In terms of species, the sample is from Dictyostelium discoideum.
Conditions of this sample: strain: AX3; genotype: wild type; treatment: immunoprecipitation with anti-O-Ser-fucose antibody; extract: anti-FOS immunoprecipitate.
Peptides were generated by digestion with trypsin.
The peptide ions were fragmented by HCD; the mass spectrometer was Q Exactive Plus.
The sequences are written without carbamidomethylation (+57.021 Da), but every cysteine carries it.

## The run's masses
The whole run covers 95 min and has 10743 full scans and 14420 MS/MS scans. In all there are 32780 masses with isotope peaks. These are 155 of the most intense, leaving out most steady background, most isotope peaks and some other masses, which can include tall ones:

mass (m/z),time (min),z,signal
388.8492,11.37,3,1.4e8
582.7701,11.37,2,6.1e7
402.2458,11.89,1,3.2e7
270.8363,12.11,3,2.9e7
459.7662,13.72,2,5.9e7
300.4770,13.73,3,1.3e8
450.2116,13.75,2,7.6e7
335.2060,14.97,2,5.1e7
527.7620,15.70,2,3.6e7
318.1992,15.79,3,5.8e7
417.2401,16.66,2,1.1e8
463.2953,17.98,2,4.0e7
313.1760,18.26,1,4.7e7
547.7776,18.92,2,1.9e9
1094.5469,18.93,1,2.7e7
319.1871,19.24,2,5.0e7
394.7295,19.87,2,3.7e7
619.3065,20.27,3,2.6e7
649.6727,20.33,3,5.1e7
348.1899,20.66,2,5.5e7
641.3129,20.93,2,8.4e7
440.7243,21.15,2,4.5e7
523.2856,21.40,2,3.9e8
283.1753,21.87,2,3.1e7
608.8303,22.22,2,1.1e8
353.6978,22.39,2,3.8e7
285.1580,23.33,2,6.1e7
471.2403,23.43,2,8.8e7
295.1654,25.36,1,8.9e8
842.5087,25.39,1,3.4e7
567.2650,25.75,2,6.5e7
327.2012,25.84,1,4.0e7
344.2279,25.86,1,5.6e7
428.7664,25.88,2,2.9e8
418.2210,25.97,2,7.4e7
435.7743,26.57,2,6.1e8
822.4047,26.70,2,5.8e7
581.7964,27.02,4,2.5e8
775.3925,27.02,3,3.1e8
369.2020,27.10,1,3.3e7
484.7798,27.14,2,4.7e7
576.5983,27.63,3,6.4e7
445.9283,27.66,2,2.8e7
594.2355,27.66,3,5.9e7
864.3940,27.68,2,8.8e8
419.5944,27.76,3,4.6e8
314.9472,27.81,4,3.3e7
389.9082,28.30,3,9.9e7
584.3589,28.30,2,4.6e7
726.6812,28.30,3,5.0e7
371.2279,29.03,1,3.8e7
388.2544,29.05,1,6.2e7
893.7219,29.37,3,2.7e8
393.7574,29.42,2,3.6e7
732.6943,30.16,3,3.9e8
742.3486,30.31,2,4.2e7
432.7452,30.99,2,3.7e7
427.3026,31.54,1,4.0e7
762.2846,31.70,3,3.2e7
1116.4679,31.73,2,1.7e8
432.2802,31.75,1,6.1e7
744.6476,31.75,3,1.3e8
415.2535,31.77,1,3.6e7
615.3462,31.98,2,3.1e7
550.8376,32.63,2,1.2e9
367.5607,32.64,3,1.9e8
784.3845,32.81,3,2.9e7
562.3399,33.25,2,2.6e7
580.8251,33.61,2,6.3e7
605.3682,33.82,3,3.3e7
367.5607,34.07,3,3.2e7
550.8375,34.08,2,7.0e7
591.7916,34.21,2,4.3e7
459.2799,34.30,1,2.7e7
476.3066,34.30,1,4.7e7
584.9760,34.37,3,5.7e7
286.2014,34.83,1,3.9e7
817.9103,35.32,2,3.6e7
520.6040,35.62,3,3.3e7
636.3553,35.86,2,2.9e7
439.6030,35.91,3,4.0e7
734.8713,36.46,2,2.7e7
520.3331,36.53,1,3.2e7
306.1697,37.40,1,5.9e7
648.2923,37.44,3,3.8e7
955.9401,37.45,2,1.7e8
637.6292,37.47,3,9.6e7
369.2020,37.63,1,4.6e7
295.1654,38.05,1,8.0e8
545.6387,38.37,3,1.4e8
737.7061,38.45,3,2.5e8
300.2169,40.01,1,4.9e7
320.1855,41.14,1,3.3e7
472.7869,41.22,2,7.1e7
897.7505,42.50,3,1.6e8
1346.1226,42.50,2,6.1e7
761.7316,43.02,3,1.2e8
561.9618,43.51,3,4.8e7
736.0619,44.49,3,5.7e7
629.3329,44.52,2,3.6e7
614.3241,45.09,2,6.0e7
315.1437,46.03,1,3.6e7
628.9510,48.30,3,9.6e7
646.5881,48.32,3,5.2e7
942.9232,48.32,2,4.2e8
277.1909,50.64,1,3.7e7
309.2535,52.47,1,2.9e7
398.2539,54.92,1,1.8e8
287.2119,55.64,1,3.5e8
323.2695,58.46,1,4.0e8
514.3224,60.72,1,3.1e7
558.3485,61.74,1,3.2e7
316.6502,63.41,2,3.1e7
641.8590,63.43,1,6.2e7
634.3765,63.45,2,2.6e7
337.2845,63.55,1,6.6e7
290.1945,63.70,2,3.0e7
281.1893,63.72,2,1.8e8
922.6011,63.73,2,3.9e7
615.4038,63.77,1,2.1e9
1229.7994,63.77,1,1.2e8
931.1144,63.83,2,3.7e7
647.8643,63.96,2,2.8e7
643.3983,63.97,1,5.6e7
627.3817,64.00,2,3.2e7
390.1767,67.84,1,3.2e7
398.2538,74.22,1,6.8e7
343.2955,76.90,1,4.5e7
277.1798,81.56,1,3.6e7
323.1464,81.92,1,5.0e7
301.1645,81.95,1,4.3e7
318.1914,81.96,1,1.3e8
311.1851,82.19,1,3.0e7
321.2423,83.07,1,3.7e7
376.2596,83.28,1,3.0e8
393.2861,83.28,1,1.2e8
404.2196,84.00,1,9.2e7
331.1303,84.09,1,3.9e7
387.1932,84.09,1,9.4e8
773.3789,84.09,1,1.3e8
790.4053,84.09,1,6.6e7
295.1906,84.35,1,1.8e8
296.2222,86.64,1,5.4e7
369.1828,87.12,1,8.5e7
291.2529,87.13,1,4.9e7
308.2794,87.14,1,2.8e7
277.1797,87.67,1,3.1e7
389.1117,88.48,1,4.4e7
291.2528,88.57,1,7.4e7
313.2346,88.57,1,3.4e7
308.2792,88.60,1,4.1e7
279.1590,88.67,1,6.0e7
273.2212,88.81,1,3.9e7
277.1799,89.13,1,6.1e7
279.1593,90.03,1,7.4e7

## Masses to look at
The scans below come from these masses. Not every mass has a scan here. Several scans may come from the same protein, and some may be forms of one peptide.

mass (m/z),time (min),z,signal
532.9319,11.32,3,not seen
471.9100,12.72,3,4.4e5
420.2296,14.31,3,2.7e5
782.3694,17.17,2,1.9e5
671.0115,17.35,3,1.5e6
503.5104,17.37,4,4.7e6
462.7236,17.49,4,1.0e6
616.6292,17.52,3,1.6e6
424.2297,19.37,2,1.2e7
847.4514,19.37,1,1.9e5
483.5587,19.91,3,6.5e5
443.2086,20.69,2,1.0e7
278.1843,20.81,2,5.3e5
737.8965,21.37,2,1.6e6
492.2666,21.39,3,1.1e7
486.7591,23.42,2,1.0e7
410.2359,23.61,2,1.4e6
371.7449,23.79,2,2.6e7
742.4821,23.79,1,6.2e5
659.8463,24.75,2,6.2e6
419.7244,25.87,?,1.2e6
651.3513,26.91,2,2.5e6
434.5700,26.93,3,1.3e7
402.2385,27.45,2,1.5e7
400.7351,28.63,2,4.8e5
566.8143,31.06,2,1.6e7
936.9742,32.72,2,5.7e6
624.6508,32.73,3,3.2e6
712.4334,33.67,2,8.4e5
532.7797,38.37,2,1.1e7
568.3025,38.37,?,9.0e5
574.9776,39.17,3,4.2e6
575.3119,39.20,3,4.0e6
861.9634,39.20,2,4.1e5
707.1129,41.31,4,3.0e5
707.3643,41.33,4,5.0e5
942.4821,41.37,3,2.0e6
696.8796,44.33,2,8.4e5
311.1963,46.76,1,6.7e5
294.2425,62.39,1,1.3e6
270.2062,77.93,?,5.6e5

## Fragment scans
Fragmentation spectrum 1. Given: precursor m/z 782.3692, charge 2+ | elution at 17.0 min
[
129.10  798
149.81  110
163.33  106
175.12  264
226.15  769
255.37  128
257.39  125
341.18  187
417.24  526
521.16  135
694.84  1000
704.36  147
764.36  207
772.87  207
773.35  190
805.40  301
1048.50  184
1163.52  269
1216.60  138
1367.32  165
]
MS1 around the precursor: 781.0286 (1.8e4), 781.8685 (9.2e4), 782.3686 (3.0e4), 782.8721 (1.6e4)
Interpretation: SSPKDNETTADLER picked at isotope +1 - 0.99
Protein: Nuclear pore protein (nup62, Q86IX4)
Peak labels:
[
129.10  798 ?
149.81  110 ?
163.33  106 ?
175.12  264 y1
226.15  769 int PK
255.37  128 ?
257.39  125 ?
341.18  187 int PKD
417.24  526 y3
521.16  135 ?
694.84  1000 y12++
704.36  147 y6
764.36  207 ?
772.87  207 precursor-H2O++
773.35  190 precursor-NH3++
805.40  301 y7
1048.50  184 y9
1163.52  269 y10
1216.60  138 ?
1367.32  165 ?
]

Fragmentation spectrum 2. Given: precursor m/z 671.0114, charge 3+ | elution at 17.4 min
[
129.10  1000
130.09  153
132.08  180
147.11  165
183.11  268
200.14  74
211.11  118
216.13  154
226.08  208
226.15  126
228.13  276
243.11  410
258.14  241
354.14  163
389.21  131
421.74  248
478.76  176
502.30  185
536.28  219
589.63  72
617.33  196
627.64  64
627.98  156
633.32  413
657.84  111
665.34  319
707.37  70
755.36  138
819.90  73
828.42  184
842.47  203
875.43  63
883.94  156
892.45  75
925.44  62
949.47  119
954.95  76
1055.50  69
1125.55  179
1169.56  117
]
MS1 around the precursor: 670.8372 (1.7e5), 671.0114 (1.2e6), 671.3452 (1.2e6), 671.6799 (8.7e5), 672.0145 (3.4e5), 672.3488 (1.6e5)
Interpretation: INQNQVKDDNPKDLNQK - 0.99
Protein: Nuclear pore protein (nup62, Q86IX4)
Peak labels:
[
129.10  1000 y1-H2O
130.09  153 y1-NH3
132.08  180 ?
147.11  165 y1
183.11  268 ?
200.14  74 a2
211.11  118 b2-NH3
216.13  154 ?
226.08  208 ?
226.15  126 int PK
228.13  276 b2
243.11  410 int NQ
258.14  241 y2-NH3
354.14  163 ?
389.21  131 y3
421.74  248 y7++
478.76  176 y8++
502.30  185 y4
536.28  219 y9++
589.63  72 ?
617.33  196 y5
627.64  64 ?
627.98  156 ?
633.32  413 y16+++
657.84  111 y11++
665.34  319 precursor-NH3+++
707.37  70 y12++
755.36  138 b13++
819.90  73 y14-NH3++
828.42  184 y14++
842.47  203 y7
875.43  63 ?
883.94  156 y15-NH3++
892.45  75 y15++
925.44  62 ?
949.47  119 y16++
954.95  76 ?
1055.50  69 b9
1125.55  179 ?
1169.56  117 b10
]

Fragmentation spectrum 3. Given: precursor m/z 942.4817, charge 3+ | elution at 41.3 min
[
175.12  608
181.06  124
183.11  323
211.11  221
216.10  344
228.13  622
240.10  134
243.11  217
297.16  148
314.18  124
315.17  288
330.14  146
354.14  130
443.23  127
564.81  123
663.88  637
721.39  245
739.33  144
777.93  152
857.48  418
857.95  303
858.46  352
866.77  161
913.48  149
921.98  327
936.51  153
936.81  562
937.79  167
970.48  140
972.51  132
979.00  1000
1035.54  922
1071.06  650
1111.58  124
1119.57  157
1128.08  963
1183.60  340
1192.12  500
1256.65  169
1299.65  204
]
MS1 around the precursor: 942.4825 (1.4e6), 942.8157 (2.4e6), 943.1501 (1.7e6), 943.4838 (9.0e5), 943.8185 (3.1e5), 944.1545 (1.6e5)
Interpretation: LNSQQNALNQCIDVVRDQQALLER - 0.99
Protein: Nuclear pore protein (nup62, Q86IX4)
Peak labels:
[
175.12  608 y1
181.06  124 ?
183.11  323 ?
211.11  221 b2-NH3
216.10  344 int SQ
228.13  622 b2
240.10  134 ?
243.11  217 int QN
297.16  148 b3-H2O
314.18  124 ?
315.17  288 b3
330.14  146 int NSQ
354.14  130 ?
443.23  127 b4
564.81  123 y9++
663.88  637 y11++
721.39  245 y12++
739.33  144 b7-NH3
777.93  152 y13++
857.48  418 y7
857.95  303 y14++
858.46  352 ?
866.77  161 y22+++
913.48  149 ?
921.98  327 y15++
936.51  153 ?
936.81  562 precursor-NH3+++
937.79  167 ?
970.48  140 y16-NH3++
972.51  132 y8
979.00  1000 y16++
1035.54  922 y17++
1071.06  650 y18++
1111.58  124 y9-NH3
1119.57  157 y19-NH3++
1128.08  963 y19++
1183.60  340 y20-NH3++
1192.12  500 y20++
1256.65  169 ?
1299.65  204 y22++
]

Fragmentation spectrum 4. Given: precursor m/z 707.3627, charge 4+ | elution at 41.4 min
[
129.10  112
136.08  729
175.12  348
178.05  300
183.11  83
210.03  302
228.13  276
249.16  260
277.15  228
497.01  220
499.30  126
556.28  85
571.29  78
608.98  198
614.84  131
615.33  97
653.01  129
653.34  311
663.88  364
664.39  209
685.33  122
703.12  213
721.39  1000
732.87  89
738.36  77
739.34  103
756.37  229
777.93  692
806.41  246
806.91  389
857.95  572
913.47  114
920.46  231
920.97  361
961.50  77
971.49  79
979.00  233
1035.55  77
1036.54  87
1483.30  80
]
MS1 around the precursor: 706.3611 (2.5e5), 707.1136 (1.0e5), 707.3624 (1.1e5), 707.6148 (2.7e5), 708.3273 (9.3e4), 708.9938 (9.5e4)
Interpretation: LNSQQNALNQCIDVVRDQQALLER picked at isotope +1 - 0.90
Protein: Nuclear pore protein (nup62, Q86IX4)
Peak labels:
[
129.10  112 ?
136.08  729 ?
175.12  348 y1
178.05  300 ?
183.11  83 ?
210.03  302 ?
228.13  276 b2
249.16  260 ?
277.15  228 ?
497.01  220 ?
499.30  126 ?
556.28  85 ?
571.29  78 b5
608.98  198 ?
614.84  131 ?
615.33  97 ?
653.01  129 y16+++
653.34  311 y16+++ 13C
663.88  364 y11++
664.39  209 ?
685.33  122 b6
703.12  213 ?
721.39  1000 y12++
732.87  89 ?
738.36  77 b7-H2O
739.34  103 b7-NH3
756.37  229 b7
777.93  692 y13++
806.41  246 ?
806.91  389 ?
857.95  572 y14++
913.47  114 y15-NH3++
920.46  231 ?
920.97  361 ?
961.50  77 ?
971.49  79 ?
979.00  233 y16++
1035.55  77 y17++
1036.54  87 ?
1483.30  80 ?
]

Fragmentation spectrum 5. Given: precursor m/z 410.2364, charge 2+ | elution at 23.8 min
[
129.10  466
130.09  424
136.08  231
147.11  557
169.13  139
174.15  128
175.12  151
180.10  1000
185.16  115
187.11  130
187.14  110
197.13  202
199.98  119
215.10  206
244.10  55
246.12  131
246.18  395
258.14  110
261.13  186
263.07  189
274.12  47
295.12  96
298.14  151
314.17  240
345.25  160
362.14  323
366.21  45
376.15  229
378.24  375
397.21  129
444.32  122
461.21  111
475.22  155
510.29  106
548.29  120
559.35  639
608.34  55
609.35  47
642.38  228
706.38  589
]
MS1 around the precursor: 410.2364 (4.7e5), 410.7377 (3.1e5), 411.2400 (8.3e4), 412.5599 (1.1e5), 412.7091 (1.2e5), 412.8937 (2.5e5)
Interpretation: LM(ox)DVVVK - 0.99
Protein: Nuclear pore protein (nup62, Q86IX4)
Peak labels:
[
129.10  466 y1-H2O
130.09  424 y1-NH3
136.08  231 ?
147.11  557 y1
169.13  139 ?
174.15  128 ?
175.12  151 ?
180.10  1000 ?
185.16  115 ?
187.11  130 ?
187.14  110 ?
197.13  202 b2-CH4SO
199.98  119 ?
215.10  206 ?
244.10  55 ?
246.12  131 ?
246.18  395 y2
258.14  110 ?
261.13  186 b2
263.07  189 ?
274.12  47 ?
295.12  96 ?
298.14  151 ?
314.17  240 int DVV
345.25  160 y3
362.14  323 int M(ox)DV
366.21  45 ?
376.15  229 b3
378.24  375 precursor-CH4SO++
397.21  129 ?
444.32  122 y4
461.21  111 int M(ox)DVV
475.22  155 b4
510.29  106 b5-CH4SO
548.29  120 ?
559.35  639 y5
608.34  55 ?
609.35  47 ?
642.38  228 y6-CH4SO
706.38  589 y6
]

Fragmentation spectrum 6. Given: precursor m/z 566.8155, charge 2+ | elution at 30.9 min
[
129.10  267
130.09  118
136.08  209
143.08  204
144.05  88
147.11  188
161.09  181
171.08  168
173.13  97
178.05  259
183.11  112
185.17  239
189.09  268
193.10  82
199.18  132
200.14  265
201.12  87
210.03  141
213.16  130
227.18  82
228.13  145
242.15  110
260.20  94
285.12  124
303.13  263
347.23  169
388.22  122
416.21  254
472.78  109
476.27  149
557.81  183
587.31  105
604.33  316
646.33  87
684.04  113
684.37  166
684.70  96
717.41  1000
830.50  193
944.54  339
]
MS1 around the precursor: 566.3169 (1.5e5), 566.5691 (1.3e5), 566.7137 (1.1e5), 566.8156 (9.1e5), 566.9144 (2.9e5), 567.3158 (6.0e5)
Interpretation: STNILQESLK - 0.99
Protein: Nuclear pore protein (nup62, Q86IX4)
Peak labels:
[
129.10  267 y1-H2O
130.09  118 y1-NH3
136.08  209 ?
143.08  204 ?
144.05  88 ?
147.11  188 y1
161.09  181 a2
171.08  168 b2-H2O
173.13  97 int SL-CO
178.05  259 ?
183.11  112 int SL-H2O
185.17  239 ?
189.09  268 b2
193.10  82 ?
199.18  132 int IL-CO
200.14  265 int NI-CO
201.12  87 int SL
210.03  141 ?
213.16  130 ?
227.18  82 int IL
228.13  145 int NI
242.15  110 int LQ
260.20  94 y2
285.12  124 b3-H2O
303.13  263 b3
347.23  169 y3
388.22  122 a4
416.21  254 b4
472.78  109 y8++
476.27  149 y4
557.81  183 precursor-H2O++
587.31  105 y5-NH3
604.33  316 y5
646.33  87 ?
684.04  113 ?
684.37  166 ?
684.70  96 ?
717.41  1000 y6
830.50  193 y7
944.54  339 y8
]

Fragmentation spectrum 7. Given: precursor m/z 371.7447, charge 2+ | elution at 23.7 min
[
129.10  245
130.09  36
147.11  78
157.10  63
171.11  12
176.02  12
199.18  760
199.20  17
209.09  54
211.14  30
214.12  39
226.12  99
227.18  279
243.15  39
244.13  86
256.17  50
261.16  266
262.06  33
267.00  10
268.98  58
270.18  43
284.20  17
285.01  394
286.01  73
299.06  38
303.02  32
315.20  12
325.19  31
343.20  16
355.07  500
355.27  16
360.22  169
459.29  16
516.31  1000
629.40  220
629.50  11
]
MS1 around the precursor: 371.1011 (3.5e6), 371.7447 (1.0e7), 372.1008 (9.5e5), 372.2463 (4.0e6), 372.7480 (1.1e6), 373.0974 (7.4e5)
Interpretation: LLGVVNK - 0.99
Protein: Nuclear pore protein (nup62, Q86IX4)
Peak labels:
[
129.10  245 y1-H2O
130.09  36 y1-NH3
147.11  78 y1
157.10  63 int GV
171.11  12 int LG
176.02  12 ?
199.18  760 a2
199.20  17 ?
209.09  54 ?
211.14  30 ?
214.12  39 int VN
226.12  99 ?
227.18  279 b2
243.15  39 y2-H2O
244.13  86 y2-NH3
256.17  50 int GVV
261.16  266 y2
262.06  33 ?
267.00  10 ?
268.98  58 ?
270.18  43 int LGV
284.20  17 b3
285.01  394 ?
286.01  73 ?
299.06  38 ?
303.02  32 ?
315.20  12 y6++
325.19  31 ?
343.20  16 y3-NH3
355.07  500 ?
355.27  16 ?
360.22  169 y3
459.29  16 y4
516.31  1000 y5
629.40  220 y6
629.50  11 ?
]

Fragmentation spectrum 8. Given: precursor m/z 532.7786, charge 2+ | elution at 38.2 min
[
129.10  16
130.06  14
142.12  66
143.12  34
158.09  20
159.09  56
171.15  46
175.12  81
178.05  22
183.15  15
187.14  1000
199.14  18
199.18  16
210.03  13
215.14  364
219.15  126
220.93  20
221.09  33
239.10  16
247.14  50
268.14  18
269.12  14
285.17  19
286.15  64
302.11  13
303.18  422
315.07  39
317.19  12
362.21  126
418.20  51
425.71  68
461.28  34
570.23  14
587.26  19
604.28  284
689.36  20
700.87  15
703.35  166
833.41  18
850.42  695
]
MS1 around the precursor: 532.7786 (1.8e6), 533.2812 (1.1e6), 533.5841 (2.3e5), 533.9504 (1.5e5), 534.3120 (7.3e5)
Interpretation: TIFVWDQR - 0.99
Protein: Nuclear pore protein (nup62, Q86IX4)
Peak labels:
[
129.10  16 ?
130.06  14 ?
142.12  66 ?
143.12  34 ?
158.09  20 y1-NH3
159.09  56 W immonium
171.15  46 ?
175.12  81 y1
178.05  22 ?
183.15  15 ?
187.14  1000 a2
199.14  18 ?
199.18  16 ?
210.03  13 ?
215.14  364 b2
219.15  126 int FV-CO
220.93  20 ?
221.09  33 ?
239.10  16 ?
247.14  50 int FV
268.14  18 ?
269.12  14 ?
285.17  19 y2-H2O
286.15  64 y2-NH3
302.11  13 int WD
303.18  422 y2
315.07  39 ?
317.19  12 ?
362.21  126 b3
418.20  51 y3
425.71  68 y6++
461.28  34 b4
570.23  14 ?
587.26  19 y4-NH3
604.28  284 y4
689.36  20 ?
700.87  15 ?
703.35  166 y5
833.41  18 ?
850.42  695 y6
]

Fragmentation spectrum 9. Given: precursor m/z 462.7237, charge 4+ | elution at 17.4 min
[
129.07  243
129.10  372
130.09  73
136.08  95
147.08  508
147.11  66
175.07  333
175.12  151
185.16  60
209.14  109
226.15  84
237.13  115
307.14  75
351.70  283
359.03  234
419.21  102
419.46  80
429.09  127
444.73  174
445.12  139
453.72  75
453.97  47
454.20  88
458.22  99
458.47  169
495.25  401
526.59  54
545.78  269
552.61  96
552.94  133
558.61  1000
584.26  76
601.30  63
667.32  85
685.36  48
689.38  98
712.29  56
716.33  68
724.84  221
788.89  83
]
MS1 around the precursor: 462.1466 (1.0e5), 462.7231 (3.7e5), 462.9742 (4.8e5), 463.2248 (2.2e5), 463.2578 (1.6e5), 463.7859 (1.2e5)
Interpretation: SSPKDNETTADLERER - 0.99
Protein: Nuclear pore protein (nup62, Q86IX4)
Peak labels:
[
129.07  243 ?
129.10  372 ?
130.09  73 ?
136.08  95 ?
147.08  508 a2
147.11  66 ?
175.07  333 b2
175.12  151 y1
185.16  60 ?
209.14  109 ?
226.15  84 int PK
237.13  115 ?
307.14  75 ?
351.70  283 y5++
359.03  234 ?
419.21  102 y14++++
419.46  80 y14++++ 13C
429.09  127 ?
444.73  174 y7++
445.12  139 ?
453.72  75 ?
453.97  47 ?
454.20  88 ?
458.22  99 precursor-H2O++++
458.47  169 precursor-NH3++++
495.25  401 y8++
526.59  54 ?
545.78  269 y9++
552.61  96 ?
552.94  133 ?
558.61  1000 y14+++
584.26  76 int PKDNE
601.30  63 y10-H2O++
667.32  85 y11++
685.36  48 y5-NH3
689.38  98 ?
712.29  56 ?
716.33  68 ?
724.84  221 y12++
788.89  83 y13++
]

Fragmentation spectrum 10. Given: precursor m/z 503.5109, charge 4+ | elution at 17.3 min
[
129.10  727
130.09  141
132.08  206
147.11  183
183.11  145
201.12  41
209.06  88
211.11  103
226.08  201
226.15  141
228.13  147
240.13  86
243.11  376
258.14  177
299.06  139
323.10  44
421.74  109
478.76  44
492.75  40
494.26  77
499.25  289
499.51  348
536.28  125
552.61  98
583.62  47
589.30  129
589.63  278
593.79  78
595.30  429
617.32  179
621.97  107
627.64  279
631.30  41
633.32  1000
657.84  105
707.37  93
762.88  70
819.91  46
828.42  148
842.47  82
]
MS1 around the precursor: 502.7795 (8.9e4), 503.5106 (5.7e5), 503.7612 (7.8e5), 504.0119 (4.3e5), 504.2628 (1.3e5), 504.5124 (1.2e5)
The same neutral mass as scan 2, in a different charge state and at about the same time. Recurring here: scan 2's y7, y7++, y8++, y9++, y11++, y12++, y14++ and y16+++.
Interpretation: INQNQVKDDNPKDLNQK - 0.99
Protein: Nuclear pore protein (nup62, Q86IX4)
Peak labels:
[
129.10  727 y1-H2O
130.09  141 y1-NH3
132.08  206 ?
147.11  183 y1
183.11  145 ?
201.12  41 ?
209.06  88 ?
211.11  103 b2-NH3
226.08  201 ?
226.15  141 int PK
228.13  147 b2
240.13  86 ?
243.11  376 int NQ
258.14  177 y2-NH3
299.06  139 ?
323.10  44 ?
421.74  109 y7++
478.76  44 y8++
492.75  40 ?
494.26  77 ?
499.25  289 precursor-NH3++++
499.51  348 precursor-NH3++++ 13C
536.28  125 y9++
552.61  98 y14+++
583.62  47 ?
589.30  129 ?
589.63  278 ?
593.79  78 y10++
595.30  429 y15+++
617.32  179 y5
621.97  107 ?
627.64  279 ?
631.30  41 ?
633.32  1000 y16+++
657.84  105 y11++
707.37  93 y12++
762.88  70 y13-NH3++
819.91  46 y14-NH3++
828.42  148 y14++
842.47  82 y7
]

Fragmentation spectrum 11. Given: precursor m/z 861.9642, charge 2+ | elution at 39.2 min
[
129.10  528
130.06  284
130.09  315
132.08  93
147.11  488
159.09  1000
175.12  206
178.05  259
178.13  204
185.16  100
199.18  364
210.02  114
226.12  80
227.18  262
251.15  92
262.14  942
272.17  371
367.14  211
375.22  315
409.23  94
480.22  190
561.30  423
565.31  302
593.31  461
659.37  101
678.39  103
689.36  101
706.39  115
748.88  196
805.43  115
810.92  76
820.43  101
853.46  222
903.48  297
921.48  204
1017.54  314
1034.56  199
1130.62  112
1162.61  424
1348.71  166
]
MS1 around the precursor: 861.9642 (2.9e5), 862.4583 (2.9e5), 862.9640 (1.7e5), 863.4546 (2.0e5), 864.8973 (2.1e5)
Interpretation: ILNDHLNTLQWIDK - 0.99
Protein: Nuclear pore protein (nup62, Q86IX4)
Peak labels:
[
129.10  528 y1-H2O
130.06  284 ?
130.09  315 y1-NH3
132.08  93 ?
147.11  488 y1
159.09  1000 W immonium
175.12  206 ?
178.05  259 ?
178.13  204 ?
185.16  100 ?
199.18  364 a2
210.02  114 ?
226.12  80 ?
227.18  262 b2
251.15  92 int HL
262.14  942 y2
272.17  371 ?
367.14  211 int NDH
375.22  315 y3
409.23  94 ?
480.22  190 int LNDH
561.30  423 y4
565.31  302 a5
593.31  461 b5
659.37  101 ?
678.39  103 a6
689.36  101 y5
706.39  115 b6
748.88  196 y12++
805.43  115 y13++
810.92  76 ?
820.43  101 b7
853.46  222 precursor-NH3++
903.48  297 y7
921.48  204 b8
1017.54  314 y8
1034.56  199 b9
1130.62  112 y9
1162.61  424 b10
1348.71  166 b11
]

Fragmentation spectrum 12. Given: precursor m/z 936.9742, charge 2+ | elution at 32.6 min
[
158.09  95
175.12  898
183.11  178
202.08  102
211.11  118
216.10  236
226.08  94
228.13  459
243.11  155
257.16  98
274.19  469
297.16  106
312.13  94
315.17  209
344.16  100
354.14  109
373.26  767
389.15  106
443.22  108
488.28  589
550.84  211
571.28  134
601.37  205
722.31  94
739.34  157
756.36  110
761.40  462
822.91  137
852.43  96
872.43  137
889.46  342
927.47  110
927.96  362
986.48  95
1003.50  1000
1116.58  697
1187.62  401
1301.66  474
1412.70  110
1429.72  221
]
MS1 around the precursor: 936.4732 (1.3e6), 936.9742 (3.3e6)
Interpretation: LNSQQNALNQCIDVVR picked at isotope +1 - 0.99
Protein: Nuclear pore protein (nup62, Q86IX4)
Peak labels:
[
158.09  95 y1-NH3
175.12  898 y1
183.11  178 ?
202.08  102 int NS
211.11  118 b2-NH3
216.10  236 int SQ
226.08  94 ?
228.13  459 b2
243.11  155 int QN
257.16  98 y2-NH3
274.19  469 y2
297.16  106 b3-H2O
312.13  94 ?
315.17  209 b3
344.16  100 int SQQ
354.14  109 ?
373.26  767 y3
389.15  106 int CID
443.22  108 b4
488.28  589 y4
550.84  211 ?
571.28  134 b5
601.37  205 y5
722.31  94 ?
739.34  157 b7-NH3
756.36  110 b7
761.40  462 y6
822.91  137 y14++
852.43  96 b8-NH3
872.43  137 y7-NH3
889.46  342 y7
927.47  110 precursor-H2O++
927.96  362 precursor-NH3++
986.48  95 y8-NH3
1003.50  1000 y8
1116.58  697 y9
1187.62  401 y10
1301.66  474 y11
1412.70  110 y12-NH3
1429.72  221 y12
]

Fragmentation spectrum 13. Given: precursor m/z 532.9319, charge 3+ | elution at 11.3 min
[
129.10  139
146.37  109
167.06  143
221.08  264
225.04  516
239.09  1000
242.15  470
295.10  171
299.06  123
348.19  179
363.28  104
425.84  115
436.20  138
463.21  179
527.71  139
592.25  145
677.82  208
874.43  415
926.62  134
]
Interpretation: IQQSHQPNTVDNSK picked at isotope +1 - 0.90
Protein: Protein hook homolog (hook, Q54IK9)
Peak labels:
[
129.10  139 y1-H2O
146.37  109 ?
167.06  143 ?
221.08  264 ?
225.04  516 ?
239.09  1000 ?
242.15  470 b2
295.10  171 ?
299.06  123 ?
348.19  179 y3
363.28  104 ?
425.84  115 ?
436.20  138 ?
463.21  179 y4
527.71  139 ?
592.25  145 ?
677.82  208 y12++
874.43  415 y8
926.62  134 ?
]

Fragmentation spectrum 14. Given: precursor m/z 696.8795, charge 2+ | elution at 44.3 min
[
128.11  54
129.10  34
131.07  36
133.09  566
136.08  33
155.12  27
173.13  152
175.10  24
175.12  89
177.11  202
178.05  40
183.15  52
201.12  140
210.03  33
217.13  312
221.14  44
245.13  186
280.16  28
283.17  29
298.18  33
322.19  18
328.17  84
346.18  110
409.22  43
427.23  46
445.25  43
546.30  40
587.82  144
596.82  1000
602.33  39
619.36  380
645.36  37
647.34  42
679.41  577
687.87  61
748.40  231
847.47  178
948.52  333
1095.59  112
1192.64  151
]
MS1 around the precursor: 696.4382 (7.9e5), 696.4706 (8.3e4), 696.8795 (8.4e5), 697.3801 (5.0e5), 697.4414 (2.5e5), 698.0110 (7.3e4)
Interpretation: VTPFTVEPISFR - 0.99
Protein: Coronin-A (corA, P27133)
Peak labels:
[
128.11  54 ?
129.10  34 ?
131.07  36 ?
133.09  566 ?
136.08  33 ?
155.12  27 ?
173.13  152 a2
175.10  24 ?
175.12  89 y1
177.11  202 ?
178.05  40 ?
183.15  52 ?
201.12  140 b2
210.03  33 ?
217.13  312 int PF-CO
221.14  44 ?
245.13  186 int PF
280.16  28 b3-H2O
283.17  29 ?
298.18  33 b3
322.19  18 y2
328.17  84 int TPF-H2O
346.18  110 int TPF
409.22  43 y3
427.23  46 b4-H2O
445.25  43 b4
546.30  40 b5
587.82  144 y10-H2O++
596.82  1000 y10++
602.33  39 y5-NH3
619.36  380 y5
645.36  37 b6
647.34  42 ?
679.41  577 ?
687.87  61 precursor-H2O++
748.40  231 y6
847.47  178 y7
948.52  333 y8
1095.59  112 y9
1192.64  151 y10
]

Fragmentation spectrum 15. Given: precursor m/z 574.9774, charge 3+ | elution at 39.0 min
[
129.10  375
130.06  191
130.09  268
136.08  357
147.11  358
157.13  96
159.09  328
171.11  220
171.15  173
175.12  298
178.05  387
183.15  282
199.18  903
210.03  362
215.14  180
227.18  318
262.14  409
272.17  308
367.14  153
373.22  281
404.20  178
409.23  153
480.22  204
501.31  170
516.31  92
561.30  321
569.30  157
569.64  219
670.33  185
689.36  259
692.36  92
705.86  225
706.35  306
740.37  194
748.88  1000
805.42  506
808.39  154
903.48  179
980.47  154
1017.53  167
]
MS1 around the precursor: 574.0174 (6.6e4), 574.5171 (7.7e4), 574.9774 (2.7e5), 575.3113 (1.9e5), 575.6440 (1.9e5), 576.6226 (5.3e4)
Same neutral mass as scan 11, at another charge and at about the same time. Shared peaks include scan 11's b2, y1, y2, y4, y5, y8, y12++ and y13++.
Interpretation: ILNDHLNTLQWIDK - 0.99
Protein: Nuclear pore protein (nup62, Q86IX4)
Peak labels:
[
129.10  375 y1-H2O
130.06  191 ?
130.09  268 y1-NH3
136.08  357 ?
147.11  358 y1
157.13  96 ?
159.09  328 W immonium
171.11  220 ?
171.15  173 ?
175.12  298 ?
178.05  387 ?
183.15  282 ?
199.18  903 a2
210.03  362 ?
215.14  180 int TL
227.18  318 b2
262.14  409 y2
272.17  308 ?
367.14  153 int NDH
373.22  281 ?
404.20  178 ?
409.23  153 ?
480.22  204 int LNDH
501.31  170 ?
516.31  92 ?
561.30  321 y4
569.30  157 precursor-NH3+++
569.64  219 precursor-NH3+++ 13C
670.33  185 ?
689.36  259 y5
692.36  92 ?
705.86  225 ?
706.35  306 ?
740.37  194 y12-NH3++
748.88  1000 y12++
805.42  506 y13++
808.39  154 ?
903.48  179 b8-H2O
980.47  154 ?
1017.53  167 y8
]

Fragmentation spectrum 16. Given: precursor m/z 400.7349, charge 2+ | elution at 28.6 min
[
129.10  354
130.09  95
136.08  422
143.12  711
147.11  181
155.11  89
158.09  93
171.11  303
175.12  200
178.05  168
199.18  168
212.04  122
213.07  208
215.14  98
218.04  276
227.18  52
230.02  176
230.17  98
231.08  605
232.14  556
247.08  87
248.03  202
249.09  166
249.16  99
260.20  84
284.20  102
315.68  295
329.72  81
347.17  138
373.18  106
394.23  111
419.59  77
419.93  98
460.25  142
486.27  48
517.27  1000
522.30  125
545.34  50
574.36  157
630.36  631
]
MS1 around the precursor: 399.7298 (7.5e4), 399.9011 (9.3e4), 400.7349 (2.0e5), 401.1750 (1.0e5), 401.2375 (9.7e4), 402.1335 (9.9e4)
Interpretation: GIIGIDGR - 0.99
Protein: Clustered mitochondria protein homolog (clua, O15818)
Peak labels:
[
129.10  354 ?
130.09  95 ?
136.08  422 ?
143.12  711 a2
147.11  181 ?
155.11  89 ?
158.09  93 y1-NH3
171.11  303 b2
175.12  200 y1
178.05  168 ?
199.18  168 int II-CO
212.04  122 ?
213.07  208 ?
215.14  98 ?
218.04  276 ?
227.18  52 int II
230.02  176 ?
230.17  98 ?
231.08  605 ?
232.14  556 y2
247.08  87 ?
248.03  202 ?
249.09  166 ?
249.16  99 ?
260.20  84 ?
284.20  102 b3
315.68  295 y6++
329.72  81 ?
347.17  138 y3
373.18  106 ?
394.23  111 ?
419.59  77 ?
419.93  98 ?
460.25  142 y4
486.27  48 ?
517.27  1000 y5
522.30  125 ?
545.34  50 ?
574.36  157 ?
630.36  631 y6
]

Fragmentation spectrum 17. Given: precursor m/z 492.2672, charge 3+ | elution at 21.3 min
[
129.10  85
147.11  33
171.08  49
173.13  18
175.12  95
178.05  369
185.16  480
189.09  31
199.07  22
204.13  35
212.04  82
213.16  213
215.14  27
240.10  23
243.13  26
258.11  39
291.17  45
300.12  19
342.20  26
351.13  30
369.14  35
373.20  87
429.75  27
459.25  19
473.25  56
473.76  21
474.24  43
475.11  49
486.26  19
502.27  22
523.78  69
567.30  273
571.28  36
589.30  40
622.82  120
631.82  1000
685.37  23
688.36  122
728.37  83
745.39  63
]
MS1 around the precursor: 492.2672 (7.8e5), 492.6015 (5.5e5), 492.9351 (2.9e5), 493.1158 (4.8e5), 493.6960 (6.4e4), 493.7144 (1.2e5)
Interpretation: VIESTSLPETSRR - 0.99
Protein: Nuclear pore protein (nup62, Q86IX4)
Peak labels:
[
129.10  85 ?
147.11  33 ?
171.08  49 int ST-H2O
173.13  18 ?
175.12  95 y1
178.05  369 ?
185.16  480 a2
189.09  31 int ST
199.07  22 ?
204.13  35 ?
212.04  82 ?
213.16  213 b2
215.14  27 int IE-CO
240.10  23 ?
243.13  26 int IE
258.11  39 ?
291.17  45 ?
300.12  19 ?
342.20  26 b3
351.13  30 ?
369.14  35 ?
373.20  87 y6++
429.75  27 y7++
459.25  19 y12+++
473.25  56 ?
473.76  21 ?
474.24  43 ?
475.11  49 ?
486.26  19 precursor-H2O+++
502.27  22 y4-NH3
523.78  69 y9++
567.30  273 y10++
571.28  36 int PETSR
589.30  40 ?
622.82  120 y11-H2O++
631.82  1000 y11++
685.37  23 ?
688.36  122 y12++
728.37  83 y6-NH3
745.39  63 y6
]

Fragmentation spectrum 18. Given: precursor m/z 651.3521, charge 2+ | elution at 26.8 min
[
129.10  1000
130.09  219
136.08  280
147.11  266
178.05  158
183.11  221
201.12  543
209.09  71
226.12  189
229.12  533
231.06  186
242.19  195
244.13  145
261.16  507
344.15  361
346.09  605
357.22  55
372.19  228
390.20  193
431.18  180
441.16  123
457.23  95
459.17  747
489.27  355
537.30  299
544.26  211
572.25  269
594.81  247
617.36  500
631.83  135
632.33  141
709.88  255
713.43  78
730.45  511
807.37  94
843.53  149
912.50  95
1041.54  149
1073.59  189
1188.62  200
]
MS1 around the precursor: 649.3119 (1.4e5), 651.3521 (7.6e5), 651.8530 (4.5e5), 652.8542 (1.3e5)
Interpretation: IDDDIIKVENK - 0.99
Protein: Nuclear pore protein (nup62, Q86IX4)
Peak labels:
[
129.10  1000 y1-H2O
130.09  219 y1-NH3
136.08  280 ?
147.11  266 y1
178.05  158 ?
183.11  221 ?
201.12  543 a2
209.09  71 ?
226.12  189 ?
229.12  533 b2
231.06  186 int DD
242.19  195 int IK
244.13  145 y2-NH3
261.16  507 y2
344.15  361 b3
346.09  605 int DDD
357.22  55 y6-NH3++
372.19  228 y3-H2O
390.20  193 y3
431.18  180 a4
441.16  123 b4-H2O
457.23  95 int DDII
459.17  747 b4
489.27  355 y4
537.30  299 y9++
544.26  211 a5
572.25  269 b5
594.81  247 y10++
617.36  500 y5
631.83  135 ?
632.33  141 ?
709.88  255 ?
713.43  78 ?
730.45  511 y6
807.37  94 ?
843.53  149 y7
912.50  95 b8
1041.54  149 b9
1073.59  189 y9
1188.62  200 y10
]

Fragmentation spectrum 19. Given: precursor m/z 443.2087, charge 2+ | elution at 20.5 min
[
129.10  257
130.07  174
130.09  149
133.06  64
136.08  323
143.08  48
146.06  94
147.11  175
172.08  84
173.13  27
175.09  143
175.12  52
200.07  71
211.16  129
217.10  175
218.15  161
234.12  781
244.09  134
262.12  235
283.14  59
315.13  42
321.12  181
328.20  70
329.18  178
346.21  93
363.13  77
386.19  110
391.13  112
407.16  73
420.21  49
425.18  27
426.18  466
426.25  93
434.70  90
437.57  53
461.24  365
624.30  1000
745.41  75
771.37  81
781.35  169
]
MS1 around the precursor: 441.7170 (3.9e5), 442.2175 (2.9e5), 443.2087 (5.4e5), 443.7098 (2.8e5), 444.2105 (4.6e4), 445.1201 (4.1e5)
Interpretation: NFYDQAK - 0.99
Protein: Nuclear pore protein (nup62, Q86IX4)
Peak labels:
[
129.10  257 y1-H2O
130.07  174 ?
130.09  149 y1-NH3
133.06  64 ?
136.08  323 Y immonium
143.08  48 ?
146.06  94 ?
147.11  175 y1
172.08  84 ?
173.13  27 ?
175.09  143 ?
175.12  52 ?
200.07  71 ?
211.16  129 ?
217.10  175 ?
218.15  161 y2
234.12  781 a2
244.09  134 int DQ
262.12  235 b2
283.14  59 ?
315.13  42 int DQA
321.12  181 ?
328.20  70 y3-H2O
329.18  178 y3-NH3
346.21  93 y3
363.13  77 ?
386.19  110 y6++
391.13  112 ?
407.16  73 int YDQ
420.21  49 ?
425.18  27 b3
426.18  466 ?
426.25  93 ?
434.70  90 precursor-NH3++
437.57  53 ?
461.24  365 y4
624.30  1000 y5
745.41  75 ?
771.37  81 y6
781.35  169 ?
]

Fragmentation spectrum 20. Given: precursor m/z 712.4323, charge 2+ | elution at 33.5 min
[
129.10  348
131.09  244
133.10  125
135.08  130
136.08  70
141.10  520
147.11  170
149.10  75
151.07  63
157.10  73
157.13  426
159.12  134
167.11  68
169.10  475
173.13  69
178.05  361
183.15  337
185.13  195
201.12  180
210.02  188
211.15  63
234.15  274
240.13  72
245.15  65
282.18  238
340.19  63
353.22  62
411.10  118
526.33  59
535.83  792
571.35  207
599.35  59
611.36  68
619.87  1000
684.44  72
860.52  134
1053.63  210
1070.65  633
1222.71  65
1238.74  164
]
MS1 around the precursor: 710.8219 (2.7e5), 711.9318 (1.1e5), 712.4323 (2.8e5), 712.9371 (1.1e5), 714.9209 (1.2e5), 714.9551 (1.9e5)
Interpretation: no confident match

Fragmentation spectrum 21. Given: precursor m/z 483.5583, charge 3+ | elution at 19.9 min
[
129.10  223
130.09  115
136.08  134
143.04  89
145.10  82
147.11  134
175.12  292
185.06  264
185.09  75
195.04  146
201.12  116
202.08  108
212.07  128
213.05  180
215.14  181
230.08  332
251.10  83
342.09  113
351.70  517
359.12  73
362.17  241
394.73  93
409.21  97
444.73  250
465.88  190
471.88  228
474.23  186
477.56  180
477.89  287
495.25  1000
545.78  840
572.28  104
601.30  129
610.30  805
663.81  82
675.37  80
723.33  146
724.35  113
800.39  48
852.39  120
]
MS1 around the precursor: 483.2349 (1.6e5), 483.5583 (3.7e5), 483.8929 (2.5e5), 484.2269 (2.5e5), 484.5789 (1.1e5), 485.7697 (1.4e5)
Compared with scan 9, the neutral mass is about 399.21 Da lighter. Recurring here: scan 9's y1, y5++, y7++, y8++ and y9++.
Interpretation: DNETTADLERER - 0.99
Protein: Nuclear pore protein (nup62, Q86IX4)
Peak labels:
[
129.10  223 ?
130.09  115 ?
136.08  134 ?
143.04  89 ?
145.10  82 ?
147.11  134 ?
175.12  292 y1
185.06  264 ?
185.09  75 ?
195.04  146 ?
201.12  116 ?
202.08  108 a2
212.07  128 b2-H2O
213.05  180 b2-NH3
215.14  181 ?
230.08  332 b2
251.10  83 ?
342.09  113 b3-NH3
351.70  517 y5++
359.12  73 b3
362.17  241 ?
394.73  93 ?
409.21  97 y6++
444.73  250 y7++
465.88  190 ?
471.88  228 ?
474.23  186 ?
477.56  180 precursor-H2O+++
477.89  287 precursor-NH3+++
495.25  1000 y8++
545.78  840 y9++
572.28  104 y4-NH3
601.30  129 y10-H2O++
610.30  805 y10++
663.81  82 ?
675.37  80 ?
723.33  146 ?
724.35  113 ?
800.39  48 y6-NH3
852.39  120 ?
]

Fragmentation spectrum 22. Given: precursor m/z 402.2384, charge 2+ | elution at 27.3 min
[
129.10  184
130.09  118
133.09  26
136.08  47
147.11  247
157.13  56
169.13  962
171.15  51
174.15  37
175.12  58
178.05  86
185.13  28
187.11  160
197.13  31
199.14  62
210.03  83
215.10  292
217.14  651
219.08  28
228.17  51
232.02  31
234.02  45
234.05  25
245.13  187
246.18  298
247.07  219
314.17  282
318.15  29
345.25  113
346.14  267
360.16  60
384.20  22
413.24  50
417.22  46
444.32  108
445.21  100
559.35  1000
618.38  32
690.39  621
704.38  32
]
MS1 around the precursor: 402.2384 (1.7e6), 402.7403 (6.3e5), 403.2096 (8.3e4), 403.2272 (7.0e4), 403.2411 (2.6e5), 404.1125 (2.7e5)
Against scan 5, the neutral mass is about 16.00 Da lighter. Shared peaks include scan 5's y1, y2, y3, y4 and y5. Moved by the same mass: scan 5's b2 to 245.13, b3 to 360.16, y6 to 690.39.
Interpretation: LMDVVVK - 0.99
Protein: Nuclear pore protein (nup62, Q86IX4)
Peak labels:
[
129.10  184 y1-H2O
130.09  118 y1-NH3
133.09  26 ?
136.08  47 ?
147.11  247 y1
157.13  56 ?
169.13  962 ?
171.15  51 int VV-CO
174.15  37 ?
175.12  58 ?
178.05  86 ?
185.13  28 ?
187.11  160 int DV-CO
197.13  31 ?
199.14  62 int VV
210.03  83 ?
215.10  292 int DV
217.14  651 a2
219.08  28 int MD-CO
228.17  51 y2-H2O
232.02  31 ?
234.02  45 ?
234.05  25 ?
245.13  187 b2
246.18  298 y2
247.07  219 int MD
314.17  282 int DVV
318.15  29 ?
345.25  113 y3
346.14  267 int MDV
360.16  60 b3
384.20  22 ?
413.24  50 int DVVV
417.22  46 ?
444.32  108 y4
445.21  100 int MDVV
559.35  1000 y5
618.38  32 ?
690.39  621 y6
704.38  32 ?
]

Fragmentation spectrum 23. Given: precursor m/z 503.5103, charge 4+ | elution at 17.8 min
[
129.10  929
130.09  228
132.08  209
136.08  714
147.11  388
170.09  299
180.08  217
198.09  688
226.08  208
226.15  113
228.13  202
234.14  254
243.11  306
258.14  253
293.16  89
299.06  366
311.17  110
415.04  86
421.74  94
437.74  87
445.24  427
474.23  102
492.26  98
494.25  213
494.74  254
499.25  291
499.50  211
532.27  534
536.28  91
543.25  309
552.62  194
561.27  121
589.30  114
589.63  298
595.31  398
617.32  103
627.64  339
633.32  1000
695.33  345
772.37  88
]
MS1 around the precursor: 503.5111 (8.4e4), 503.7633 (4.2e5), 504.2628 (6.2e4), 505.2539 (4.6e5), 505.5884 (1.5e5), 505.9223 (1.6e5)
Same neutral mass as scan 2, in a different charge state and at about the same time. Shared peaks include that scan's b2, y1, y5, y7++, y9++ and y16+++.
Interpretation: INQNQVKDDNPKDLNQK - 0.90
Protein: Nuclear pore protein (nup62, Q86IX4)
Peak labels:
[
129.10  929 y1-H2O
130.09  228 y1-NH3
132.08  209 ?
136.08  714 ?
147.11  388 y1
170.09  299 ?
180.08  217 ?
198.09  688 ?
226.08  208 ?
226.15  113 ?
228.13  202 b2
234.14  254 ?
243.11  306 ?
258.14  253 y2-NH3
293.16  89 ?
299.06  366 ?
311.17  110 ?
415.04  86 ?
421.74  94 y7++
437.74  87 ?
445.24  427 ?
474.23  102 ?
492.26  98 ?
494.25  213 ?
494.74  254 ?
499.25  291 precursor-NH3++++
499.50  211 precursor-NH3++++ 13C
532.27  534 ?
536.28  91 y9++
543.25  309 ?
552.62  194 y14+++
561.27  121 ?
589.30  114 ?
589.63  298 ?
595.31  398 y15+++
617.32  103 y5
627.64  339 ?
633.32  1000 y16+++
695.33  345 ?
772.37  88 ?
]

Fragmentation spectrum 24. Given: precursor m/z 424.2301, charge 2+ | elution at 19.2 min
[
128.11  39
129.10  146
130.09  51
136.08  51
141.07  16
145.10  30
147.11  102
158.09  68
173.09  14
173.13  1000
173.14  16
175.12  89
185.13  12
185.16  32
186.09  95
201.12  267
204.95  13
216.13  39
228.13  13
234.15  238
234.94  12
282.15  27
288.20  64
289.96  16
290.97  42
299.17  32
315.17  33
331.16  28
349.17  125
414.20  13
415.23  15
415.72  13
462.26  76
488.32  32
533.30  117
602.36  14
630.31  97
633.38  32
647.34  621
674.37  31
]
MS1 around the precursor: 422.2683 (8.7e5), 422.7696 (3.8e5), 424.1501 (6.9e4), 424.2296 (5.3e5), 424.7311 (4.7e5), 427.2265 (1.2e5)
Interpretation: SLNALDSK - 0.99
Protein: Nuclear pore protein (nup62, Q86IX4)
Peak labels:
[
128.11  39 ?
129.10  146 y1-H2O
130.09  51 y1-NH3
136.08  51 ?
141.07  16 ?
145.10  30 ?
147.11  102 y1
158.09  68 int NA-CO
173.09  14 ?
173.13  1000 a2
173.14  16 ?
175.12  89 ?
185.13  12 int AL
185.16  32 ?
186.09  95 int NA
201.12  267 b2
204.95  13 ?
216.13  39 y2-H2O
228.13  13 int LN
234.15  238 y2
234.94  12 ?
282.15  27 ?
288.20  64 ?
289.96  16 ?
290.97  42 ?
299.17  32 int LNA
315.17  33 b3
331.16  28 y3-H2O
349.17  125 y3
414.20  13 int NALD
415.23  15 precursor-H2O++
415.72  13 precursor-NH3++
462.26  76 y4
488.32  32 ?
533.30  117 y5
602.36  14 ?
630.31  97 y6-NH3
633.38  32 ?
647.34  621 y6
674.37  31 ?
]

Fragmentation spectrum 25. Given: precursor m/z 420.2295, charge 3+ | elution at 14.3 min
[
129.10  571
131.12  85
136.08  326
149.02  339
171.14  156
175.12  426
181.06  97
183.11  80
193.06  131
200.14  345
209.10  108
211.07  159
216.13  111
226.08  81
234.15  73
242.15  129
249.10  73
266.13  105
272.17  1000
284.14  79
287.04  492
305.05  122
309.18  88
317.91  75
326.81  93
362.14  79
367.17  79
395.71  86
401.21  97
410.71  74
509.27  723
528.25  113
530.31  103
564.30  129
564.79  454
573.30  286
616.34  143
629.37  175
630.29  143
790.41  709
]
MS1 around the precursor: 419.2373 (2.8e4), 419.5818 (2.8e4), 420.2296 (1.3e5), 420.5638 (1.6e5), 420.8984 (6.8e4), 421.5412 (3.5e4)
Interpretation: IQNISSSKEPR - 0.99
Protein: Protein hook homolog (hook, Q54IK9)
Peak labels:
[
129.10  571 ?
131.12  85 ?
136.08  326 ?
149.02  339 ?
171.14  156 ?
175.12  426 y1
181.06  97 ?
183.11  80 ?
193.06  131 ?
200.14  345 ?
209.10  108 ?
211.07  159 ?
216.13  111 int SK
226.08  81 ?
234.15  73 ?
242.15  129 b2
249.10  73 ?
266.13  105 ?
272.17  1000 y2
284.14  79 ?
287.04  492 ?
305.05  122 ?
309.18  88 ?
317.91  75 ?
326.81  93 ?
362.14  79 ?
367.17  79 ?
395.71  86 y7++
401.21  97 y3
410.71  74 ?
509.27  723 y9++
528.25  113 ?
530.31  103 ?
564.30  129 y10-H2O++
564.79  454 y10-NH3++
573.30  286 y10++
616.34  143 y5
629.37  175 ?
630.29  143 ?
790.41  709 y7
]

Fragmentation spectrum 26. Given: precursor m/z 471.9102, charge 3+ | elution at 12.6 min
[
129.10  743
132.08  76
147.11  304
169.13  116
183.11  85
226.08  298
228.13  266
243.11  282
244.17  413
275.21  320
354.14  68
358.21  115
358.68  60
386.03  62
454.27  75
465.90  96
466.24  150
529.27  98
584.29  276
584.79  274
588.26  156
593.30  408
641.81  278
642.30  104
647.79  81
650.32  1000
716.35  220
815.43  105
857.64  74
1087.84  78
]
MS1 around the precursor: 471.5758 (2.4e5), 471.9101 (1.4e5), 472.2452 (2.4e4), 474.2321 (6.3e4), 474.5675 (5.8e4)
Interpretation: INQNQVKDDNPK picked at isotope +1 - 0.99
Protein: Nuclear pore protein (nup62, Q86IX4)
Peak labels:
[
129.10  743 y1-H2O
132.08  76 ?
147.11  304 y1
169.13  116 ?
183.11  85 ?
226.08  298 ?
228.13  266 b2
243.11  282 int NQ
244.17  413 y2
275.21  320 ?
354.14  68 ?
358.21  115 y3
358.68  60 y6++
386.03  62 ?
454.27  75 ?
465.90  96 precursor-NH3+++
466.24  150 precursor-NH3+++ 13C
529.27  98 y9++
584.29  276 y10-H2O++
584.79  274 y10-NH3++
588.26  156 y5
593.30  408 y10++
641.81  278 y11-NH3++
642.30  104 ?
647.79  81 ?
650.32  1000 y11++
716.35  220 y6
815.43  105 y7
857.64  74 ?
1087.84  78 ?
]

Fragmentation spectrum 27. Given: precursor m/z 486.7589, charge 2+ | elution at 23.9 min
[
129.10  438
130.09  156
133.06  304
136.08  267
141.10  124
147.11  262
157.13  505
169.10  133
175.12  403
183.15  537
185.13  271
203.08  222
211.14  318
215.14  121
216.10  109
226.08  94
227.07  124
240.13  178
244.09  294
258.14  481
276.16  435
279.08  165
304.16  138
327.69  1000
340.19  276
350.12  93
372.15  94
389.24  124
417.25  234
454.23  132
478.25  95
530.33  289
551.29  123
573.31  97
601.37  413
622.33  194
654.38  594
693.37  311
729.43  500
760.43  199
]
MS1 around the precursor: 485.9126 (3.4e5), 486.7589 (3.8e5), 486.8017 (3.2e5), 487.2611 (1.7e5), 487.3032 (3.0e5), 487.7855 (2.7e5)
Interpretation: DQQALLER - 0.99
Protein: Nuclear pore protein (nup62, Q86IX4)
Peak labels:
[
129.10  438 ?
130.09  156 ?
133.06  304 ?
136.08  267 ?
141.10  124 ?
147.11  262 ?
157.13  505 ?
169.10  133 ?
175.12  403 y1
183.15  537 ?
185.13  271 ?
203.08  222 ?
211.14  318 ?
215.14  121 ?
216.10  109 a2
226.08  94 b2-H2O
227.07  124 b2-NH3
240.13  178 ?
244.09  294 b2
258.14  481 ?
276.16  435 ?
279.08  165 ?
304.16  138 y2
327.69  1000 ?
340.19  276 ?
350.12  93 ?
372.15  94 b3
389.24  124 ?
417.25  234 y3
454.23  132 ?
478.25  95 precursor-NH3++
530.33  289 y4
551.29  123 ?
573.31  97 ?
601.37  413 y5
622.33  194 ?
654.38  594 ?
693.37  311 ?
729.43  500 y6
760.43  199 ?
]

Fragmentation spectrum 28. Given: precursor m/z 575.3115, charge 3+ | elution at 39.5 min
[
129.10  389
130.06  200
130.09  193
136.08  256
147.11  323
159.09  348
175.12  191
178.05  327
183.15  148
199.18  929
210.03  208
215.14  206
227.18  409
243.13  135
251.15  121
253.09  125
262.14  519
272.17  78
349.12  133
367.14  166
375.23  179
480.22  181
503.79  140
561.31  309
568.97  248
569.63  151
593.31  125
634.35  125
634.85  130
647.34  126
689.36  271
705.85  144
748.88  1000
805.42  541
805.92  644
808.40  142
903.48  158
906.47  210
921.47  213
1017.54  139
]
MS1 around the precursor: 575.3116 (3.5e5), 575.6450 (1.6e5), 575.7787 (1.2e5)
Interpretation: ILNDHLNTLQWIDK picked at isotope +1 - 0.99
Protein: Nuclear pore protein (nup62, Q86IX4)
Peak labels:
[
129.10  389 y1-H2O
130.06  200 ?
130.09  193 y1-NH3
136.08  256 ?
147.11  323 y1
159.09  348 W immonium
175.12  191 ?
178.05  327 ?
183.15  148 ?
199.18  929 a2
210.03  208 ?
215.14  206 int TL
227.18  409 b2
243.13  135 ?
251.15  121 int HL
253.09  125 int DH
262.14  519 y2
272.17  78 ?
349.12  133 ?
367.14  166 int NDH
375.23  179 y3
480.22  181 int LNDH
503.79  140 ?
561.31  309 y4
568.97  248 precursor-H2O+++
569.63  151 ?
593.31  125 b5
634.35  125 y10++
634.85  130 y10++ 13C
647.34  126 ?
689.36  271 y5
705.85  144 ?
748.88  1000 y12++
805.42  541 y13++
805.92  644 y13++ 13C
808.40  142 ?
903.48  158 y7
906.47  210 ?
921.47  213 b8
1017.54  139 y8
]

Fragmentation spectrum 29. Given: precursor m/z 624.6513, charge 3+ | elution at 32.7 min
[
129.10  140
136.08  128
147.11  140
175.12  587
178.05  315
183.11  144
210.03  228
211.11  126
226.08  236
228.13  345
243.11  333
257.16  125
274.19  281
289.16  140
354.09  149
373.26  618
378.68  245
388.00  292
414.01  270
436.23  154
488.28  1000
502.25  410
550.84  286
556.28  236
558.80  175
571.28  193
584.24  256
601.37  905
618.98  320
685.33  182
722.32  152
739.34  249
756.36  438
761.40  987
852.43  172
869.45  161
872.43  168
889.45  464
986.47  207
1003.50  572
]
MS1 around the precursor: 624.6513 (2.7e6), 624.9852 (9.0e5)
Against scan 3, this peptide measures about 953.49 Da lighter. Recurring here: scan 3's b2 and y1. Shifted by that mass, divided by the ion's charge: that scan's y16++ to 502.25 (y8++ here), y17++ to 558.80 (y9++ here).
Interpretation: LNSQQNALNQCIDVVR - 0.99
Protein: Nuclear pore protein (nup62, Q86IX4)
Peak labels:
[
129.10  140 ?
136.08  128 ?
147.11  140 ?
175.12  587 y1
178.05  315 ?
183.11  144 ?
210.03  228 ?
211.11  126 b2-NH3
226.08  236 ?
228.13  345 b2
243.11  333 int QN
257.16  125 y2-NH3
274.19  281 y2
289.16  140 ?
354.09  149 ?
373.26  618 y3
378.68  245 ?
388.00  292 ?
414.01  270 ?
436.23  154 y7-H2O++
488.28  1000 y4
502.25  410 y8++
550.84  286 ?
556.28  236 ?
558.80  175 y9++
571.28  193 b5
584.24  256 ?
601.37  905 y5
618.98  320 precursor-NH3+++
685.33  182 b6
722.32  152 ?
739.34  249 b7-NH3
756.36  438 b7
761.40  987 y6
852.43  172 b8-NH3
869.45  161 b8
872.43  168 y7-NH3
889.45  464 y7
986.47  207 y8-NH3
1003.50  572 y8
]

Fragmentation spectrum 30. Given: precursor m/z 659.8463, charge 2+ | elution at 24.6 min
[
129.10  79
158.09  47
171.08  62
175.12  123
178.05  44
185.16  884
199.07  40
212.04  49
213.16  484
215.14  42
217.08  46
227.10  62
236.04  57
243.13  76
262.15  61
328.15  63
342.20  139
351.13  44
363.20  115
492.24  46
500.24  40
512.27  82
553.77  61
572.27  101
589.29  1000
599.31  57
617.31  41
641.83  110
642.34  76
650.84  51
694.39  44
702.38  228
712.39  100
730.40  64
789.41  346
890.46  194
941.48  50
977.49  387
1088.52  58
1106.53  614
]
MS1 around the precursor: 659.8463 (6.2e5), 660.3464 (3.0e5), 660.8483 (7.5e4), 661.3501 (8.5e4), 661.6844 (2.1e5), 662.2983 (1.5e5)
Against scan 17, the neutral mass is about 156.10 Da lighter. Recurring here: scan 17's b2, b3 and y1. Shifted by that mass, divided by the ion's charge: that scan's y6 to 589.29 (y5 here), y11++ to 553.77 (y10++ here).
Interpretation: VIESTSLPETSR - 0.99
Protein: Nuclear pore protein (nup62, Q86IX4)
Peak labels:
[
129.10  79 ?
158.09  47 y1-NH3
171.08  62 ?
175.12  123 y1
178.05  44 ?
185.16  884 a2
199.07  40 int ES-H2O
212.04  49 ?
213.16  484 b2
215.14  42 int IE-CO
217.08  46 int ES
227.10  62 int PE
236.04  57 ?
243.13  76 int IE
262.15  61 y2
328.15  63 int PET
342.20  139 b3
351.13  44 ?
363.20  115 y3
492.24  46 y4
500.24  40 ?
512.27  82 b5-H2O
553.77  61 y10++
572.27  101 y5-NH3
589.29  1000 y5
599.31  57 b6-H2O
617.31  41 b6
641.83  110 ?
642.34  76 ?
650.84  51 precursor-H2O++
694.39  44 ?
702.38  228 y6
712.39  100 b7-H2O
730.40  64 b7
789.41  346 y7
890.46  194 y8
941.48  50 ?
977.49  387 y9
1088.52  58 y10-H2O
1106.53  614 y10
]

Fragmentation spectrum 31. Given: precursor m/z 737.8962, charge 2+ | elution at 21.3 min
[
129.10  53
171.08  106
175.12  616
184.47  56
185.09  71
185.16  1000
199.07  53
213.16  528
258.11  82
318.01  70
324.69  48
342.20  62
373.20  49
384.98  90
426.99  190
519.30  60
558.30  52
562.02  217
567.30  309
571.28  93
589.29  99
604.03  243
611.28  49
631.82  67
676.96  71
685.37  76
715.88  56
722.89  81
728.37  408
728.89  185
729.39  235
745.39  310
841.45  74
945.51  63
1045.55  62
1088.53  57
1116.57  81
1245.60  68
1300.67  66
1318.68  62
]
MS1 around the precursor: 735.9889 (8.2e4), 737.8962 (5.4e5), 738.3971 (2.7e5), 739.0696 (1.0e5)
The same neutral mass as scan 17, in a different charge state and at about the same time. Recurring here: that scan's b2, b3, y1, y6, y6++, y10++ and y11++.
Interpretation: VIESTSLPETSRR - 0.99
Protein: Nuclear pore protein (nup62, Q86IX4)
Peak labels:
[
129.10  53 ?
171.08  106 ?
175.12  616 y1
184.47  56 ?
185.09  71 ?
185.16  1000 a2
199.07  53 ?
213.16  528 b2
258.11  82 ?
318.01  70 ?
324.69  48 ?
342.20  62 b3
373.20  49 y6++
384.98  90 ?
426.99  190 ?
519.30  60 y4
558.30  52 y10-H2O++
562.02  217 ?
567.30  309 y10++
571.28  93 int PETSR
589.29  99 ?
604.03  243 ?
611.28  49 ?
631.82  67 y11++
676.96  71 ?
685.37  76 ?
715.88  56 ?
722.89  81 ?
728.37  408 y6-NH3
728.89  185 precursor-H2O++
729.39  235 precursor-NH3++
745.39  310 y6
841.45  74 y7-NH3
945.51  63 y8
1045.55  62 ?
1088.53  57 ?
1116.57  81 y10-NH3
1245.60  68 y11-NH3
1300.67  66 b12
1318.68  62 ?
]

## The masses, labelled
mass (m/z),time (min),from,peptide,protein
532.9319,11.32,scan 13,IQQSHQPNTVDNSK picked at isotope +1,hook
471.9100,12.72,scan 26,INQNQVKDDNPK picked at isotope +1,nup62
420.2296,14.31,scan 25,IQNISSSKEPR,hook
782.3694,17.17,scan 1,SSPKDNETTADLER picked at isotope +1,nup62
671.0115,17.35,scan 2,INQNQVKDDNPKDLNQK,nup62
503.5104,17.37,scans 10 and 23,INQNQVKDDNPKDLNQK,nup62
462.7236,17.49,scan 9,SSPKDNETTADLERER,nup62
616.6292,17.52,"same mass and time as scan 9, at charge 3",SSPKDNETTADLERER,nup62
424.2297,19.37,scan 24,SLNALDSK,nup62
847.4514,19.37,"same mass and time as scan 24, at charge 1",SLNALDSK,nup62
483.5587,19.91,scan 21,DNETTADLERER,nup62
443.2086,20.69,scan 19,NFYDQAK,nup62
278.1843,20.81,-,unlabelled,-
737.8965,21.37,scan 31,VIESTSLPETSRR,nup62
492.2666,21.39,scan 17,VIESTSLPETSRR,nup62
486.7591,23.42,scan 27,DQQALLER,nup62
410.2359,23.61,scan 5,LM(ox)DVVVK,nup62
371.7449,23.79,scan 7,LLGVVNK,nup62
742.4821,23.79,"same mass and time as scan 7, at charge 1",LLGVVNK,nup62
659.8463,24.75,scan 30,VIESTSLPETSR,nup62
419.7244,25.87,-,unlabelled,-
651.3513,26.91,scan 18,IDDDIIKVENK,nup62
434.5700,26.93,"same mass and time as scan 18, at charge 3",IDDDIIKVENK,nup62
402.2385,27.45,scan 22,LMDVVVK,nup62
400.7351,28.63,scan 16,GIIGIDGR,clua
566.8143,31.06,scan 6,STNILQESLK,nup62
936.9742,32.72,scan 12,LNSQQNALNQCIDVVR picked at isotope +1,nup62
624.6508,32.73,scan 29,LNSQQNALNQCIDVVR,nup62
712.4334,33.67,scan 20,unlabelled,-
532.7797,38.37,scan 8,TIFVWDQR,nup62
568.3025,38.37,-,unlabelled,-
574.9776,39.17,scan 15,ILNDHLNTLQWIDK,nup62
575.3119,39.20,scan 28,ILNDHLNTLQWIDK picked at isotope +1,nup62
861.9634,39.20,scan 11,ILNDHLNTLQWIDK,nup62
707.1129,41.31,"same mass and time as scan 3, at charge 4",LNSQQNALNQCIDVVRDQQALLER,nup62
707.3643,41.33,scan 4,LNSQQNALNQCIDVVRDQQALLER picked at isotope +1,nup62
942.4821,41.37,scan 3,LNSQQNALNQCIDVVRDQQALLER,nup62
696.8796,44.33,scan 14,VTPFTVEPISFR,corA
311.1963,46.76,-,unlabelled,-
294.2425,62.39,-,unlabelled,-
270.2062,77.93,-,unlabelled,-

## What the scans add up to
- Scans 1, 2, 3, 4, 5, 6, 7, 8, 9, 10, 11, 12, 15, 17, 18, 19, 21, 22, 23, 24, 26, 27, 28, 29, 30 and 31: 18 peptides of Nuclear pore protein (nup62, Q86IX4). These scans cover residues 546-560, 571-609, 612-627, 635-669 and 673-709 of its 709 residues.
- Scans 13 and 25: 2 peptides of Protein hook homolog (hook, Q54IK9). These scans cover residues 143-156 and 715-725 of its 734 residues.